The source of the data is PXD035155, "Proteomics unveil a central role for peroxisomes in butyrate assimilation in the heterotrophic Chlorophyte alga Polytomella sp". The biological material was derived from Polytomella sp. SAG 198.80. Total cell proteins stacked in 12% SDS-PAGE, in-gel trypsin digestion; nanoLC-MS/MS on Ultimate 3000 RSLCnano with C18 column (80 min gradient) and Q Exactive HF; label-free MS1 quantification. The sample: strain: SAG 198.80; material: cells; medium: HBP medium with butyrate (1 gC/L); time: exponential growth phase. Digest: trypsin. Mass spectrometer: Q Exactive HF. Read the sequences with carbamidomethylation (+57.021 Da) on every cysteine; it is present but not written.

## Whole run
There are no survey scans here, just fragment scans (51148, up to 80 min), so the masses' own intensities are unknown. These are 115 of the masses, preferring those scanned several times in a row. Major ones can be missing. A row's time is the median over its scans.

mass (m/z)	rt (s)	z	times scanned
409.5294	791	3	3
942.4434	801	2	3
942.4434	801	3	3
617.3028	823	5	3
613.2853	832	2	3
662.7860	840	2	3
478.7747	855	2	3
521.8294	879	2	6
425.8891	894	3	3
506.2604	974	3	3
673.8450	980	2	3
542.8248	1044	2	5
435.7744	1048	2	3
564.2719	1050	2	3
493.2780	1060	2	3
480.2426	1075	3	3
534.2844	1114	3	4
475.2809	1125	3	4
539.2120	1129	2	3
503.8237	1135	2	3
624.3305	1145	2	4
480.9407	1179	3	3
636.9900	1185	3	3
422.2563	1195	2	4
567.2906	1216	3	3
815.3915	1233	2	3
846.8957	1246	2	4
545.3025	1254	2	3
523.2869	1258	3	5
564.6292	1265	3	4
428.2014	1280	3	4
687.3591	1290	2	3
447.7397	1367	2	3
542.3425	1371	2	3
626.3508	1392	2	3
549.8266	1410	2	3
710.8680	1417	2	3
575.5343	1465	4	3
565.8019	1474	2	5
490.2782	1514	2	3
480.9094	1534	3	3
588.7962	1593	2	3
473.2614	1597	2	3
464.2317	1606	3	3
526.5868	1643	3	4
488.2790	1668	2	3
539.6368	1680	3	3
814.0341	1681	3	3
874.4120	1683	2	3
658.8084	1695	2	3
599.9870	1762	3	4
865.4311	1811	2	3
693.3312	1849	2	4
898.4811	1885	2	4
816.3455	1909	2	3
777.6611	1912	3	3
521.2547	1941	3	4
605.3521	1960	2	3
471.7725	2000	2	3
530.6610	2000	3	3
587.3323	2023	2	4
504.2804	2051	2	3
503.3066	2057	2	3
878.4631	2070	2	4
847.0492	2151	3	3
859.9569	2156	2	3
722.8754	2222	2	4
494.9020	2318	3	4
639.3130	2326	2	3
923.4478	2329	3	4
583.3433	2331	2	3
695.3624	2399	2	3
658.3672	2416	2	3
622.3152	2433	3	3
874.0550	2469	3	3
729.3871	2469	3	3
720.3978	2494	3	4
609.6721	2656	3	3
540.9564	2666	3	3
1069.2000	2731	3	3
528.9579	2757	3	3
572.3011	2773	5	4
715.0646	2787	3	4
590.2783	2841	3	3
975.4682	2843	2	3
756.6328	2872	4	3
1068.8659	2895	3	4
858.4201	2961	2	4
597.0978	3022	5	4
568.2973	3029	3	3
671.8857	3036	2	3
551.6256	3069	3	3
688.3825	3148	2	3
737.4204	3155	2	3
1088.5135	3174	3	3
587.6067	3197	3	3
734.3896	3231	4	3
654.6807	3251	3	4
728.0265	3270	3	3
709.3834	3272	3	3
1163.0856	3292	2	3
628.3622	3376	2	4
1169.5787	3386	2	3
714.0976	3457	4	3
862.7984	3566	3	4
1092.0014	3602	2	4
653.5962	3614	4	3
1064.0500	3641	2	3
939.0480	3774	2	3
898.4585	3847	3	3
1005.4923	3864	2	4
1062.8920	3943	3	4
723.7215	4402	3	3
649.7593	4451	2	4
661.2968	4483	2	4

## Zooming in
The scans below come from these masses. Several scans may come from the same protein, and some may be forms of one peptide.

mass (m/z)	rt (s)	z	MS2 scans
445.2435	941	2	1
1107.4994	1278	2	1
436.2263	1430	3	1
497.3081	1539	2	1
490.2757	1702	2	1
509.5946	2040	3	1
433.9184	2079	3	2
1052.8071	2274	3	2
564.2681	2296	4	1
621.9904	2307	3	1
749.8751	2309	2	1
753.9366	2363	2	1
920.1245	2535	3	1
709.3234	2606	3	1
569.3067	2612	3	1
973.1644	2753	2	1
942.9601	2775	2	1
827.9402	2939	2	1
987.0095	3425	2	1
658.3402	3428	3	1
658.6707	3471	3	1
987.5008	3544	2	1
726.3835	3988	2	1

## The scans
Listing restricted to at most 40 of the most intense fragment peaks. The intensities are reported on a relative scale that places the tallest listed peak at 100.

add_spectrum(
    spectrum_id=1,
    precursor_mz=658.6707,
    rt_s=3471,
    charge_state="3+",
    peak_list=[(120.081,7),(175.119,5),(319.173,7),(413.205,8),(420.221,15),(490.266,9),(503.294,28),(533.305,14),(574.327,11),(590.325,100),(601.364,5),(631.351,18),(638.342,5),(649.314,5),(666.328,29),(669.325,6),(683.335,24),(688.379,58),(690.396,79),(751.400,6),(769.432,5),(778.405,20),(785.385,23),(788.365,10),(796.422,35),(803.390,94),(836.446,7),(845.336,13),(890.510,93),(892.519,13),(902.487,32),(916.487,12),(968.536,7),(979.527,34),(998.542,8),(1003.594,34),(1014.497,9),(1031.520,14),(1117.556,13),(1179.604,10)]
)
Likeliest peptide: VGNPLSDIFDLN[+0.9840]GGAGALSR
ID confidence: 0.99
Also possible: none
Ions assigned: 120.081 = immonium F; 175.119 = y1; 413.205 = int(PLSD); 503.294 = y5; 574.327 = y6; 631.351 = y7; 683.335 = b7; 688.379 = y8; 778.405 = b8-H2O; 785.385 = y9-H2O; 796.422 = b8; 803.390 = y9; 916.487 = y10; 1014.497 = y11-NH3; 1031.520 = y11

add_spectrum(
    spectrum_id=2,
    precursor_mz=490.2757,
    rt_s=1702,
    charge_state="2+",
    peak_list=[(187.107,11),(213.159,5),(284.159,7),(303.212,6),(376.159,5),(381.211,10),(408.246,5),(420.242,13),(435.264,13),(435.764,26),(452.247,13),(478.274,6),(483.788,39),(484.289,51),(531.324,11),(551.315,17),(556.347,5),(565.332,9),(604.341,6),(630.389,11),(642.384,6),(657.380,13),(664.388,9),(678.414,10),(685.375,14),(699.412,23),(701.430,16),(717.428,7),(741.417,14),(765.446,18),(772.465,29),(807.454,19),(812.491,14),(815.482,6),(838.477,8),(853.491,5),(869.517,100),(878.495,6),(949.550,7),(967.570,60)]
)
Likeliest peptide: TAELLAFSK
ID confidence: 0.90
Also possible: none
Ions assigned: 381.211 = y3; 452.247 = y4; 565.332 = y5; 678.414 = y6; 807.454 = y7; 878.495 = y8

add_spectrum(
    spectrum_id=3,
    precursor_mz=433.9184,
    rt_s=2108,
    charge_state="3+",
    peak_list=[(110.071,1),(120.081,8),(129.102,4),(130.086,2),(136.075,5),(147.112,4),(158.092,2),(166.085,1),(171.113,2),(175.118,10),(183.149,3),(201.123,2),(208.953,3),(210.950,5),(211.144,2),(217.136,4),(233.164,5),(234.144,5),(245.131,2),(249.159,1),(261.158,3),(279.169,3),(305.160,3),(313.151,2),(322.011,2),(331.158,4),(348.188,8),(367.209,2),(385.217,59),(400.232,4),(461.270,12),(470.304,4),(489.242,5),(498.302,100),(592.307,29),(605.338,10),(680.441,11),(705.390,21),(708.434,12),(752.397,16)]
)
Likeliest peptide: RIDLPLMLNSK
ID confidence: 0.99
Also possible: none
Ions assigned: 129.102 = y1-H2O; 130.086 = y1-NH3; 147.112 = y1; 166.085 = y3-NH3 2+; 183.149 = int(LP-CO); 211.144 = int(LP); 217.136 = int(LM-CO); 234.144 = y2; 245.131 = int(LM); 331.158 = y3-NH3; 348.188 = y3; 367.209 = b3-H2O; 385.217 = b3; 461.270 = y4; 470.304 = a4; 498.302 = b4; 592.307 = y5; 680.441 = a6; 705.390 = y6; 708.434 = b6

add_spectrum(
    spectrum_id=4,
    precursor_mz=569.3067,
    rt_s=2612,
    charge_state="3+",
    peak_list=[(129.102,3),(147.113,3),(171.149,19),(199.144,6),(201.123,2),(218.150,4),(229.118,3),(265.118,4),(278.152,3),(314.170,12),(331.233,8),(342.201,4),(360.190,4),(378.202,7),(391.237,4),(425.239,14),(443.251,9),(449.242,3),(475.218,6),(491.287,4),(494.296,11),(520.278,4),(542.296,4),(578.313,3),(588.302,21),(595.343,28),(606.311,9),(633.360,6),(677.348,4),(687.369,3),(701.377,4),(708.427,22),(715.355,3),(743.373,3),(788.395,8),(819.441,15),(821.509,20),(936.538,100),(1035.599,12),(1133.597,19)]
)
Likeliest peptide: LQM[+15.9949]AIADKWIELMK
ID confidence: 0.90
Also possible: none
Ions assigned: 129.102 = y1-H2O; 147.113 = y1; 278.152 = y2; 391.237 = y3; 520.278 = y4; 633.360 = y5; 788.395 = y13-NH3 2+; 819.441 = y6; 1133.597 = y9
Another precursor seems to contribute: VVDLITYIAK (2+), giving 199.144 = b2; 218.150 = y2; 314.170 = b3; 331.233 = y3; 494.296 = y4; 595.343 = y5; 708.427 = y6; 821.509 = y7; 936.538 = y8; 1035.599 = y9

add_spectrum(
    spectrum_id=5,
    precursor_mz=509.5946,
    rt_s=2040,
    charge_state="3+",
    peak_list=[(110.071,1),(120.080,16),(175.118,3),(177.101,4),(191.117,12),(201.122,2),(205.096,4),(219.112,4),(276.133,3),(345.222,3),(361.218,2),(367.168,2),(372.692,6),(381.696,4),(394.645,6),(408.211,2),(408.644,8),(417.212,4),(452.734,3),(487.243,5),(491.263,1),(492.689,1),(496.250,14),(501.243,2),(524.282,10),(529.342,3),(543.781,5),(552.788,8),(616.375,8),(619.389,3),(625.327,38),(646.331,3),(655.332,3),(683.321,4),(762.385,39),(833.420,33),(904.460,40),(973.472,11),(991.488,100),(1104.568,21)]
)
Likeliest peptide: AFGFLSAAHTYVSR
ID confidence: 0.99
Also possible: none
Ions assigned: 110.071 = immonium H; 120.080 = immonium F; 175.118 = y1; 177.101 = int(FG-CO); 191.117 = a2; 201.122 = int(LS); 205.096 = int(FG); 219.112 = b2; 276.133 = b3; 361.218 = y3; 367.168 = int(SAAH); 372.692 = y6-H2O 2+; 381.696 = y6 2+; 408.211 = y7-H2O 2+; 417.212 = y7 2+; 452.734 = y8 2+; 487.243 = y9-H2O 2+; 496.250 = y9 2+; 501.243 = int(HTYV); 524.282 = y4; 543.781 = y10-H2O 2+; 552.788 = y10 2+; 625.327 = y5; 762.385 = y6; 833.420 = y7; 904.460 = y8; 973.472 = y9-H2O; 991.488 = y9; 1104.568 = y10

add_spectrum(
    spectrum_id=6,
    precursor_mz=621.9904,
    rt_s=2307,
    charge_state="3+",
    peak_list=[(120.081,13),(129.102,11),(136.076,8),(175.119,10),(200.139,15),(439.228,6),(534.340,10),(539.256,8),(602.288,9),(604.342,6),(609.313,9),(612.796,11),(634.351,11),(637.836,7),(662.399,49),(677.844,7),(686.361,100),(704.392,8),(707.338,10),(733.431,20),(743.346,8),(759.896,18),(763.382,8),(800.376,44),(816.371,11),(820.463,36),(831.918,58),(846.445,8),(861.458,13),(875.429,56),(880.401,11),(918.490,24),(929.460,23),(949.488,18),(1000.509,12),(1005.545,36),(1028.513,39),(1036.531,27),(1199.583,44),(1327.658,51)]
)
Likeliest peptide: LSGSFPGSALCEIVNRR picked at isotope +1
ID confidence: 0.90
Also possible: none
Ions assigned: 120.081 = immonium F; 175.119 = y1; 637.836 = y11 2+; 677.844 = y12-NH3 2+; 686.361 = y12 2+; 759.896 = y13 2+; 831.918 = y15 2+; 875.429 = y16 2+; 929.460 = y7-NH3

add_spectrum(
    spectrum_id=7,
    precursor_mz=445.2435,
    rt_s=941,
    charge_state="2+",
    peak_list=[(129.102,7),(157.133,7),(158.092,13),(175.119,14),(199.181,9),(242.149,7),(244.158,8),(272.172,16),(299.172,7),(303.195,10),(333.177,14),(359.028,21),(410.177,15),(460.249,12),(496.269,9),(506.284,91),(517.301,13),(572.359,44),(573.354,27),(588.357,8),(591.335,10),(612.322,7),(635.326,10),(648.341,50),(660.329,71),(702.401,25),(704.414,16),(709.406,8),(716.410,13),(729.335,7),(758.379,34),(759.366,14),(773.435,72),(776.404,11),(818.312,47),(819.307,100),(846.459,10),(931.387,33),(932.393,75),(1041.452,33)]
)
Likeliest peptide: LQMAIADK
ID confidence: 0.90
Also possible: none
Ions assigned: 129.102 = y1-H2O; 242.149 = b2; 333.177 = y3; 517.301 = y5; 648.341 = y6; 758.379 = y7-H2O; 759.366 = y7-NH3; 776.404 = y7

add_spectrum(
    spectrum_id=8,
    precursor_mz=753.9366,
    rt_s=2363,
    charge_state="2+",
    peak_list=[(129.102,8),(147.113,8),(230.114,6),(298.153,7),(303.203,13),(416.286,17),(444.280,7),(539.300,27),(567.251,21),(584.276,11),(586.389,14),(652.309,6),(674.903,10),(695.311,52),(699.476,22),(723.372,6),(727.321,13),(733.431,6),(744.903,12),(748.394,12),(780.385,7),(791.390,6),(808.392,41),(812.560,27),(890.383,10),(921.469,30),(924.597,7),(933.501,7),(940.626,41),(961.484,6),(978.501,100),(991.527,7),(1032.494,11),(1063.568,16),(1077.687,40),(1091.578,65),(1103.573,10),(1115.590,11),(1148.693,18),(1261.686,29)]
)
Likeliest peptide: SAAEAHQILGILGVK
ID confidence: 0.99
Also possible: none
Ions assigned: 129.102 = y1-H2O; 147.113 = y1; 230.114 = b3; 303.203 = y3; 416.286 = y4; 567.251 = b6; 586.389 = y6; 674.903 = y13 2+; 695.311 = b7; 699.476 = y7; 808.392 = b8; 812.560 = y8; 921.469 = b9; 940.626 = y9; 961.484 = b10-NH3; 978.501 = b10; 1077.687 = y10; 1091.578 = b11; 1261.686 = b13

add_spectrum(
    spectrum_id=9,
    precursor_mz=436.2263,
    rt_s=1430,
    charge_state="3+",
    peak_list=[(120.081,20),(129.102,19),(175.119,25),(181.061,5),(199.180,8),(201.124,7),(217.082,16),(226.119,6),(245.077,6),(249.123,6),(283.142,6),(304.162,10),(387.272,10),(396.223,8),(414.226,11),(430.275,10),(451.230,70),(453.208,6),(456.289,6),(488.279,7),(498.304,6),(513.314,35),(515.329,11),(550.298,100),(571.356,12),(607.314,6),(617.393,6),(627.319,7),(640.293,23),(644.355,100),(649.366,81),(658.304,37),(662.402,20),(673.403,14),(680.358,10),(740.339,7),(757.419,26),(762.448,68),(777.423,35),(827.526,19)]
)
Likeliest peptide: DEGDKLVVFER
ID confidence: 0.99
Also possible: none
Ions assigned: 120.081 = immonium F; 175.119 = y1; 217.082 = a2; 226.119 = y3 2+; 245.077 = b2; 304.162 = y2; 451.230 = y3; 550.298 = y4; 640.293 = b6-H2O; 649.366 = y5; 658.304 = b6; 740.339 = b7-NH3; 762.448 = y6

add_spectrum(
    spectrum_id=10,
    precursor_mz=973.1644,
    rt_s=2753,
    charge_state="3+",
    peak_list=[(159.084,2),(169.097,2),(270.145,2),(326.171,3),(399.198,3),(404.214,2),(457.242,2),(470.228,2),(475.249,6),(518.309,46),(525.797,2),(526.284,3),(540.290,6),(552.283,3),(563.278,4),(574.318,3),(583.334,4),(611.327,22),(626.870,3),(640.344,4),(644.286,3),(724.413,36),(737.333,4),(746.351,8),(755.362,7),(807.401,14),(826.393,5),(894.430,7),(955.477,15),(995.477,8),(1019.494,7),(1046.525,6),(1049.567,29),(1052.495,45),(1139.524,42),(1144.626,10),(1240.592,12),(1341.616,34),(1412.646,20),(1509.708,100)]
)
Likeliest peptide: LAAFHALPIDLSGTPATTSGTSSSDPVFR picked at isotope +1
ID confidence: 0.99
Also possible: none
Ions assigned: 169.097 = int(PA); 270.145 = int(TPA); 326.171 = int(PID); 518.309 = y4; 526.284 = int(PIDLS); 540.290 = b5; 583.334 = a6; 611.327 = b6; 724.413 = b7; 746.351 = y15-H2O 2+; 755.362 = y15 2+; 807.401 = y7; 894.430 = y8; 995.477 = y9; 1046.525 = b22-H2O 2+; 1049.567 = b10; 1052.495 = y10; 1139.524 = y11; 1240.592 = y12; 1341.616 = y13; 1412.646 = y14; 1509.708 = y15

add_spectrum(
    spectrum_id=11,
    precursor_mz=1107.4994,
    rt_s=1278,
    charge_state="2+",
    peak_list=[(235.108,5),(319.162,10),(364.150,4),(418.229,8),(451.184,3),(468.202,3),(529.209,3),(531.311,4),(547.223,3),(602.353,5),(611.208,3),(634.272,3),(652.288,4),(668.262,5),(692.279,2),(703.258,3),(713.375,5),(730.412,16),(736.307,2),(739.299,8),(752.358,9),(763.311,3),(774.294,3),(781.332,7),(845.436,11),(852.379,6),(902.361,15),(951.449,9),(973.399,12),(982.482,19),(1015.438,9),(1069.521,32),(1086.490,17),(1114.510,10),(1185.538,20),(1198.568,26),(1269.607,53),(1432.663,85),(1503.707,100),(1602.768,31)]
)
Likeliest peptide: YAESCVAYAESHDQALVGDK picked at isotope +1
ID confidence: 0.99
Also possible: none
Ions assigned: 235.108 = b2; 319.162 = y3; 364.150 = b3; 418.229 = y4; 451.184 = b4; 531.311 = y5; 602.353 = y6; 611.208 = b5; 692.279 = b6-H2O; 713.375 = y7-NH3; 730.412 = y7; 752.358 = y14 2+; 763.311 = b7-H2O; 781.332 = b7; 845.436 = y8; 982.482 = y9; 1015.438 = b9; 1069.521 = y10; 1198.568 = y11; 1269.607 = y12; 1432.663 = y13; 1503.707 = y14; 1602.768 = y15

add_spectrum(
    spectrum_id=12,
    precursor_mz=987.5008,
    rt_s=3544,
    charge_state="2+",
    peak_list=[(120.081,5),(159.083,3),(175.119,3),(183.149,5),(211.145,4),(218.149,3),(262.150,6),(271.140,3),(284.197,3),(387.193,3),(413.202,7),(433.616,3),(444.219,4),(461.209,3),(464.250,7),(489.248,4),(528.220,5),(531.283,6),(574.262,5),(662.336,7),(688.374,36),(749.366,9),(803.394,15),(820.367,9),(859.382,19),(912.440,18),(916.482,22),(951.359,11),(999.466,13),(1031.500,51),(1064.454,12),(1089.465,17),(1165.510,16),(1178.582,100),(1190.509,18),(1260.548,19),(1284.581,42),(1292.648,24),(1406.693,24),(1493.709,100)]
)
The same neutral mass as scan 1, in a different charge state. The peaks in common include scan 1's y1, y8, y9, y10 and y11.
Likeliest peptide: VGNPLSDIFDLN[+0.9840]GGAGALSR
ID confidence: 0.99
Also possible: none
Ions assigned: 120.081 = immonium F; 175.119 = y1; 183.149 = int(PL-CO); 211.145 = int(PL); 262.150 = y2; 271.140 = b3; 413.202 = int(PLSD); 464.250 = b5-NH3; 688.374 = y8; 803.394 = y9; 916.482 = y10; 1031.500 = y11; 1178.582 = y12; 1406.693 = y14; 1493.709 = y15

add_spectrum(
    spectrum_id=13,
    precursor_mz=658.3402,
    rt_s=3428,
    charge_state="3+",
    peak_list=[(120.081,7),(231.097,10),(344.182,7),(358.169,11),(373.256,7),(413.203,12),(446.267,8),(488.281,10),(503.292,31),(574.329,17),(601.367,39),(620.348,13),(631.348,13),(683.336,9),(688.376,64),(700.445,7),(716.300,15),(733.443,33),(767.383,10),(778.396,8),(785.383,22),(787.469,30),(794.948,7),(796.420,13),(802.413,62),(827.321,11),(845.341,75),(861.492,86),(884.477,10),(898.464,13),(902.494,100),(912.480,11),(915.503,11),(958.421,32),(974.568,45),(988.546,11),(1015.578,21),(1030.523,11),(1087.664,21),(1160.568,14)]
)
Compared with scan 12, this peptide measures about 0.99 Da lighter. The peaks in common include that scan's y8. Shifted by that mass: that scan's y9 to 802.413, y10 to 915.503, y11 to 1030.523.
Likeliest peptide: VGNPLSDIFDLNGGAGALSR
ID confidence: 0.99
Also possible: none
Ions assigned: 120.081 = immonium F; 413.203 = int(PLSD); 446.267 = y4; 503.292 = y5; 574.329 = y6; 631.348 = y7; 683.336 = b7; 688.376 = y8; 778.396 = b8-H2O; 785.383 = y9-NH3; 796.420 = b8; 802.413 = y9; 898.464 = y10-NH3; 915.503 = y10; 1030.523 = y11; 1160.568 = y12-NH3

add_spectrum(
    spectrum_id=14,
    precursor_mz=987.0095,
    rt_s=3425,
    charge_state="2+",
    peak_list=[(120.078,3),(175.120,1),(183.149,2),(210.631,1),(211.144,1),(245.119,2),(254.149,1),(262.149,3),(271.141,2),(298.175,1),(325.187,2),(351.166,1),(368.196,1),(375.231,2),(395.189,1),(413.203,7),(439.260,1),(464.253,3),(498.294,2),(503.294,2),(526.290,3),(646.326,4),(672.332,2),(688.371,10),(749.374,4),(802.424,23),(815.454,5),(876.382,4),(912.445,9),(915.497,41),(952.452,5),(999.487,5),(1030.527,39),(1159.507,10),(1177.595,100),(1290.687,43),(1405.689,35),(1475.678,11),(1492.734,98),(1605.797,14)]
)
Same neutral mass as scan 13, at another charge and at about the same time. The peaks in common include scan 13's y5, y8, y9, y10 and y11.
Likeliest peptide: VGNPLSDIFDLNGGAGALSR
ID confidence: 0.99
Also possible: none
Ions assigned: 175.120 = y1; 183.149 = int(PL-CO); 211.144 = int(PL); 262.149 = y2; 271.141 = b3; 298.175 = int(PLS); 325.187 = int(NPL); 351.166 = b4-NH3; 368.196 = b4; 375.231 = y3; 413.203 = int(PLSD); 464.253 = b5-NH3; 503.294 = y5; 526.290 = int(PLSDI); 688.371 = y8; 802.424 = y9; 915.497 = y10; 1030.527 = y11; 1177.595 = y12; 1290.687 = y13; 1405.689 = y14; 1492.734 = y15; 1605.797 = y16

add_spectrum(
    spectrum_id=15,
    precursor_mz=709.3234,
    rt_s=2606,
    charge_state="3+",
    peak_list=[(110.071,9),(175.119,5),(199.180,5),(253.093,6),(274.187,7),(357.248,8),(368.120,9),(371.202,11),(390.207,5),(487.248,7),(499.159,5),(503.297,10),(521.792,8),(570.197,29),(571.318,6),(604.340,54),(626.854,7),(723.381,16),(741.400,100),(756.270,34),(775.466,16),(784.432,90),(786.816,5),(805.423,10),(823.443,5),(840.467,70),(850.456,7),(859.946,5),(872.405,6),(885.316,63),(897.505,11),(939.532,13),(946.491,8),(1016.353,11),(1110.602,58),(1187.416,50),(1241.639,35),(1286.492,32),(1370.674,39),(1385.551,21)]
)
Likeliest peptide: HDDMAWEMGNVVHTLTNR
ID confidence: 0.99
Also possible: none
Ions assigned: 110.071 = immonium H; 175.119 = y1; 253.093 = b2; 368.120 = b3; 371.202 = y6 2+; 390.207 = y3; 499.159 = b4; 503.297 = y4; 570.197 = b5; 604.340 = y5; 723.381 = y6-H2O; 741.400 = y6; 756.270 = b6; 823.443 = y7-NH3; 840.467 = y7; 885.316 = b7; 939.532 = y8; 1016.353 = b8; 1110.602 = y10; 1187.416 = b10; 1241.639 = y11; 1286.492 = b11; 1370.674 = y12; 1385.551 = b12

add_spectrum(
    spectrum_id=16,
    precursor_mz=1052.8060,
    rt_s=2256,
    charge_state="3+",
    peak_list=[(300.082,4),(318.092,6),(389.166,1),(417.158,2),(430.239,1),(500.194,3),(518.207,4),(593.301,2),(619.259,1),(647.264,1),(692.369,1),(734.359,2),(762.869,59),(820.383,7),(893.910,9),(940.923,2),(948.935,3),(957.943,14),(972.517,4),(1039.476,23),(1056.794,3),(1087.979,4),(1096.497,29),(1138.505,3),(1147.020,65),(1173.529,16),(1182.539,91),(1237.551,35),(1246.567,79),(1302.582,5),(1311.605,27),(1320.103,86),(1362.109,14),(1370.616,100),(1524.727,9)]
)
Likeliest peptide: DSDVTFQATNYQFDGRPCSFQVYSPAR
ID confidence: 0.99
Also possible: none
Ions assigned: 300.082 = b3-H2O; 318.092 = b3; 389.166 = a4; 417.158 = b4; 430.239 = y4; 500.194 = b5-H2O; 518.207 = b5; 593.301 = y5; 647.264 = b6-H2O; 692.369 = y6; 734.359 = y12 2+; 762.869 = y13 2+; 820.383 = y14 2+; 893.910 = y15 2+; 948.935 = y16-H2O 2+; 957.943 = y16 2+; 1039.476 = y17 2+; 1087.979 = y18-NH3 2+; 1096.497 = y18 2+; 1138.505 = y19-NH3 2+; 1147.020 = y19 2+; 1173.529 = y20-H2O 2+; 1182.539 = y20 2+; 1246.567 = y21 2+; 1311.605 = y11; 1320.103 = y22 2+; 1362.109 = y23-NH3 2+; 1370.616 = y23 2+; 1524.727 = y13

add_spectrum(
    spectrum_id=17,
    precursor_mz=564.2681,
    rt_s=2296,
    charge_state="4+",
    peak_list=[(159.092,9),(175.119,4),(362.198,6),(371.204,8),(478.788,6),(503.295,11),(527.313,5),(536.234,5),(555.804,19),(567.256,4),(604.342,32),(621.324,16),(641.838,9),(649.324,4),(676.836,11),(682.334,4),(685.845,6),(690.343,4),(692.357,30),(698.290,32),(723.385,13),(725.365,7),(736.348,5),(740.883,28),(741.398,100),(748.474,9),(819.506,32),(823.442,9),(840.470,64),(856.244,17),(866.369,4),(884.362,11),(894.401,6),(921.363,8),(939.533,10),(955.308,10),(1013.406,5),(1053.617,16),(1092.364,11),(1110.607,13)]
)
Compared with scan 15, the neutral mass is about 128.09 Da heavier. The peaks in common include scan 15's y1, y4, y5, y6, y6 2+, y7, y8 and y10. Moved by the same mass: that scan's b5 to 698.290 (b6 here), b6 to 884.362 (b7 here), b7 to 1013.406 (b8 here).
Likeliest peptide: KHDDMAWEMGNVVHTLTNR
ID confidence: 0.99
Also possible: none
Ions assigned: 159.092 = immonium W; 175.119 = y1; 362.198 = y6-H2O 2+; 371.204 = y6 2+; 503.295 = y4; 555.804 = y10 2+; 604.342 = y5; 621.324 = y11 2+; 676.836 = y12-H2O 2+; 685.845 = y12 2+; 698.290 = b6; 723.385 = y6-H2O; 741.398 = y6; 823.442 = y7-NH3; 840.470 = y7; 866.369 = b7-H2O; 884.362 = b7; 939.533 = y8; 1013.406 = b8; 1110.607 = y10

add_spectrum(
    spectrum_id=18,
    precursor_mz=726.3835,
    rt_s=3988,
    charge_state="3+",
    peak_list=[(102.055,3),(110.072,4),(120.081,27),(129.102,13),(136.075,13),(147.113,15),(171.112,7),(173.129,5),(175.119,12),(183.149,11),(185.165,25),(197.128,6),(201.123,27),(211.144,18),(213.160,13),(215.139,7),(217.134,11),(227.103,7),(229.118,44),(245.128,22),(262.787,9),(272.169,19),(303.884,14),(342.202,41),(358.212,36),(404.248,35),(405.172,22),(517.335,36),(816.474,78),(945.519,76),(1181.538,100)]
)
Likeliest peptide: DLIVPSDGFSSIEDALLGLSK picked at isotope +1
ID confidence: 0.90
Also possible: none
Ions assigned: 102.055 = immonium E; 120.081 = immonium F; 129.102 = y1-H2O; 147.113 = y1; 171.112 = int(LG); 185.165 = int(IV-CO); 197.128 = int(VP); 201.123 = a2; 213.160 = int(IV); 229.118 = b2; 342.202 = b3; 404.248 = y4; 517.335 = y5; 816.474 = y8; 945.519 = y9

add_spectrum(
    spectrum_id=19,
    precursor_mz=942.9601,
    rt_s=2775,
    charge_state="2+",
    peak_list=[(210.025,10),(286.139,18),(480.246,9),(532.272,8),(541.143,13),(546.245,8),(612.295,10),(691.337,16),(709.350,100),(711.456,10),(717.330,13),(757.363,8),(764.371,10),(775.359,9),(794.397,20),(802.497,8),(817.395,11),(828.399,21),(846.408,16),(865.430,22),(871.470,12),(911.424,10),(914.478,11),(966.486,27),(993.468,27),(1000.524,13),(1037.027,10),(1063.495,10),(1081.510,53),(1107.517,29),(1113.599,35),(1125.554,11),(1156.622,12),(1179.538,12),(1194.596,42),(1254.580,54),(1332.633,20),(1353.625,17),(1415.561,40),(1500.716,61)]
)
Likeliest peptide: GDLVFVFNFHPTNSYK
ID confidence: 0.90
Also possible: none
Ions assigned: 286.139 = b3; 532.272 = b5; 546.245 = int(FNFH); 612.295 = y5; 691.337 = y6-H2O; 709.350 = y6; 828.399 = y7-H2O; 846.408 = y7; 993.468 = y8; 1107.517 = y9; 1254.580 = y10; 1500.716 = y12

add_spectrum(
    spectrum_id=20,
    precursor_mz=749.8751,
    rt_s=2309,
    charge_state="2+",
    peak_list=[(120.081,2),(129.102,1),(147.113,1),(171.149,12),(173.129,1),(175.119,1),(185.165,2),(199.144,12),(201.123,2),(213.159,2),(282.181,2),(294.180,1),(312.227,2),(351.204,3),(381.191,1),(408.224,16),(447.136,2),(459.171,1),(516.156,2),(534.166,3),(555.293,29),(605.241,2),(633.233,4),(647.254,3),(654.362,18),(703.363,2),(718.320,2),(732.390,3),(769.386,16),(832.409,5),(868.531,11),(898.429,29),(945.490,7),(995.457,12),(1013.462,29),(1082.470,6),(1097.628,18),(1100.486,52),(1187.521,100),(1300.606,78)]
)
Likeliest peptide: VVLSSDEDVFGGFK
ID confidence: 0.99
Also possible: none
Ions assigned: 120.081 = immonium F; 129.102 = y1-H2O; 147.113 = y1; 171.149 = a2; 173.129 = int(LS-CO); 185.165 = int(VL-CO); 199.144 = b2; 201.123 = int(LS); 213.159 = int(VL); 294.180 = y2; 312.227 = b3; 351.204 = y3; 408.224 = y4; 447.136 = int(SDED); 459.171 = int(DEDV); 555.293 = y5; 654.362 = y6; 769.386 = y7; 898.429 = y8; 995.457 = y9-H2O; 1013.462 = y9; 1082.470 = y10-H2O; 1100.486 = y10; 1187.521 = y11; 1300.606 = y12

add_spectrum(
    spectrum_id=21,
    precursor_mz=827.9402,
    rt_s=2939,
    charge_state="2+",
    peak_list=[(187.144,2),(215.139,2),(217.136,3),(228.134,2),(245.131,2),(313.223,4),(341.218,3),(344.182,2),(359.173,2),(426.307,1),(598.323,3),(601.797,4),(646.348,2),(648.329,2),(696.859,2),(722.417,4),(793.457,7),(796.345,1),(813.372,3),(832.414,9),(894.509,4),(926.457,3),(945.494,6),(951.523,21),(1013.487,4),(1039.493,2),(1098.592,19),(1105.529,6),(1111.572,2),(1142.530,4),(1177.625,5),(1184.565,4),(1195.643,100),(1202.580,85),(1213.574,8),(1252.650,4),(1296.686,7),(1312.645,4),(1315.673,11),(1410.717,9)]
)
Likeliest peptide: LMNTPFGTASVTIFR
ID confidence: 0.90
Also possible: none
Ions assigned: 187.144 = int(TI-CO); 215.139 = int(TI); 217.136 = a2; 245.131 = b2; 359.173 = b3; 598.323 = y11 2+; 696.859 = y13-H2O 2+; 722.417 = y6; 793.457 = y7; 894.509 = y8; 951.523 = y9; 1098.592 = y10; 1177.625 = y11-H2O; 1195.643 = y11; 1202.580 = b12-H2O; 1296.686 = y12; 1315.673 = b13-H2O; 1410.717 = y13
Another precursor seems to contribute: GLGIIPCIGETLEQR (2+), giving 228.134 = b3; 341.218 = b4; 646.348 = y5; 832.414 = y7; 945.494 = y8; 1105.529 = y9; 1111.572 = b11

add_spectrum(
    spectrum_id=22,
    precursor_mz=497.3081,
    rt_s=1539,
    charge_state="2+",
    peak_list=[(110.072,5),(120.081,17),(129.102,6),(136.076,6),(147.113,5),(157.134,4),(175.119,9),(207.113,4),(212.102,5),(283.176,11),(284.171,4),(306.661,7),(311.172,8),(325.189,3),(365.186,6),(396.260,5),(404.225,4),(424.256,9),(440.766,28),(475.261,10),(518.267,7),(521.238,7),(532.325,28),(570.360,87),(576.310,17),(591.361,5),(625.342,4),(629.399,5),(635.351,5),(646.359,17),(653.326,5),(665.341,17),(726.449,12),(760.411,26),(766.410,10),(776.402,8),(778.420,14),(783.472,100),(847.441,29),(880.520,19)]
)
Likeliest peptide: LPGGVPGLGVK
ID confidence: 0.99
Also possible: none
Ions assigned: 129.102 = y1-H2O; 147.113 = y1; 212.102 = int(PGG); 311.172 = int(PGGV); 325.189 = b4; 396.260 = a5; 424.256 = b5; 440.766 = y10 2+; 570.360 = y6; 726.449 = y8; 783.472 = y9; 880.520 = y10

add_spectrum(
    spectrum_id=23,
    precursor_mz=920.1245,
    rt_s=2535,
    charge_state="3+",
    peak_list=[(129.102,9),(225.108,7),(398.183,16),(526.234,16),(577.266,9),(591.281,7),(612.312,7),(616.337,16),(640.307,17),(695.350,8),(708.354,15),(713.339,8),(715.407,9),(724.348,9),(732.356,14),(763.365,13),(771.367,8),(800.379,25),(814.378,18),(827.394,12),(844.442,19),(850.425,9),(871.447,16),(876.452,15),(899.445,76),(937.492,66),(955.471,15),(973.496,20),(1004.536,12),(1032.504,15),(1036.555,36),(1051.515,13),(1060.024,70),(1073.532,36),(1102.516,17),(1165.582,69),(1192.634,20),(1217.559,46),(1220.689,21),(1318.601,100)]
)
Likeliest peptide: [+42.0106]-SIPYHPISIDFKTDEEEVNNQIK
ID confidence: 0.90
Also possible: none
Ions assigned: 129.102 = y1-H2O; 398.183 = int(PYH); 612.312 = a5; 616.337 = y5; 640.307 = b5; 695.350 = int(PYHPIS); 715.407 = y6; 844.442 = y7; 850.425 = b7; 955.471 = y8-H2O; 973.496 = y8; 1051.515 = y18-NH3 2+; 1060.024 = y18 2+; 1102.516 = y9; 1165.582 = b10; 1217.559 = y10; 1318.601 = y11

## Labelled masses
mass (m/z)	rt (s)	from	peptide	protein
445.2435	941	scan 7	LQMAIADK	1,4-alpha-glucan branching enzyme (A0A7S0YKA0)
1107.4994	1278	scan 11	YAESCVAYAESHDQALVGDK picked at isotope +1	1,4-alpha-glucan branching enzyme (A0A7S0YKA0)
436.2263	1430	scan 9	DEGDKLVVFER	1,4-alpha-glucan branching enzyme (A0A7S0YKA0)
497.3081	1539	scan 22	LPGGVPGLGVK	1,4-alpha-glucan branching enzyme (A0A7S0YKA0)
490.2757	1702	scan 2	TAELLAFSK	3,4-dihydroxy-2-butanone-4-phosphate synthase (A0A7S0UW51)
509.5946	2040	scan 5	AFGFLSAAHTYVSR	1,4-alpha-glucan branching enzyme (A0A7S0YKA0)
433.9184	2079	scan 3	RIDLPLMLNSK	3,4-dihydroxy-2-butanone-4-phosphate synthase (A0A7S0UW51)
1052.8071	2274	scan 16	DSDVTFQATNYQFDGRPCSFQVYSPAR	1,4-alpha-glucan branching enzyme (A0A7S0YKA0)
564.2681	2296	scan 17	KHDDMAWEMGNVVHTLTNR	1,4-alpha-glucan branching enzyme (A0A7S0YKA0)
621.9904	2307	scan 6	LSGSFPGSALCEIVNRR picked at isotope +1	3,4-dihydroxy-2-butanone-4-phosphate synthase (A0A7S0UW51)
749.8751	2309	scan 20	VVLSSDEDVFGGFK	1,4-alpha-glucan branching enzyme (A0A7S0YKA0)
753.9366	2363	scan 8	SAAEAHQILGILGVK	3,4-dihydroxy-2-butanone-4-phosphate synthase (A0A7S0UW51)
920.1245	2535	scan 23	[+42.0106]-SIPYHPISIDFKTDEEEVNNQIK	ethanolamine kinase (A0A7S0VNF9)
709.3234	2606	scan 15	HDDMAWEMGNVVHTLTNR	1,4-alpha-glucan branching enzyme (A0A7S0YKA0)
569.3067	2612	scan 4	LQM[+15.9949]AIADKWIELMK	1,4-alpha-glucan branching enzyme (A0A7S0YKA0)
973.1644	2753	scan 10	LAAFHALPIDLSGTPATTSGTSSSDPVFR picked at isotope +1	ethanolamine kinase (A0A7S0VNF9)
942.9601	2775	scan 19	GDLVFVFNFHPTNSYK	1,4-alpha-glucan branching enzyme (A0A7S0YKA0)
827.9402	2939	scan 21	LMNTPFGTASVTIFR	3,4-dihydroxy-2-butanone-4-phosphate synthase (A0A7S0UW51)
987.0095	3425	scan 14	VGNPLSDIFDLNGGAGALSR	3,4-dihydroxy-2-butanone-4-phosphate synthase (A0A7S0UW51)
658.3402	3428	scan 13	VGNPLSDIFDLNGGAGALSR	3,4-dihydroxy-2-butanone-4-phosphate synthase (A0A7S0UW51)
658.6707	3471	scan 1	VGNPLSDIFDLN[+0.9840]GGAGALSR	3,4-dihydroxy-2-butanone-4-phosphate synthase (A0A7S0UW51)
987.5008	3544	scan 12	VGNPLSDIFDLN[+0.9840]GGAGALSR	3,4-dihydroxy-2-butanone-4-phosphate synthase (A0A7S0UW51)
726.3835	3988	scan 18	DLIVPSDGFSSIEDALLGLSK picked at isotope +1	3,4-dihydroxy-2-butanone-4-phosphate synthase (A0A7S0UW51)

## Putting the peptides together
- Scans 1, 2, 3, 6, 8, 12, 13, 14, 18 and 21: 7 peptides of 3,4-dihydroxy-2-butanone-4-phosphate synthase (PPAR00522_LOCUS10008, A0A7S0UW51, Polytomella parva). These scans cover residues 65-85, 137-147, 225-241, 248-256, 297-311, 347-366 and 444-458 of its 491 residues.
- Scans 4, 5, 7, 9, 11, 15, 16, 17, 19, 20 and 22: 11 peptides of 1,4-alpha-glucan branching enzyme (PPAR00522_LOCUS14959, A0A7S0YKA0, Polytomella parva). These scans cover residues 604-636, 638-657, 776-789, 791-817, 831-844, 849-875 and 893-903 of its 911 residues.
- Scans 10 and 23: 2 peptides of ethanolamine kinase (PPAR00522_LOCUS21396, A0A7S0VNF9, Polytomella parva). These scans cover residues 2-24 and 139-167 of its 395 residues.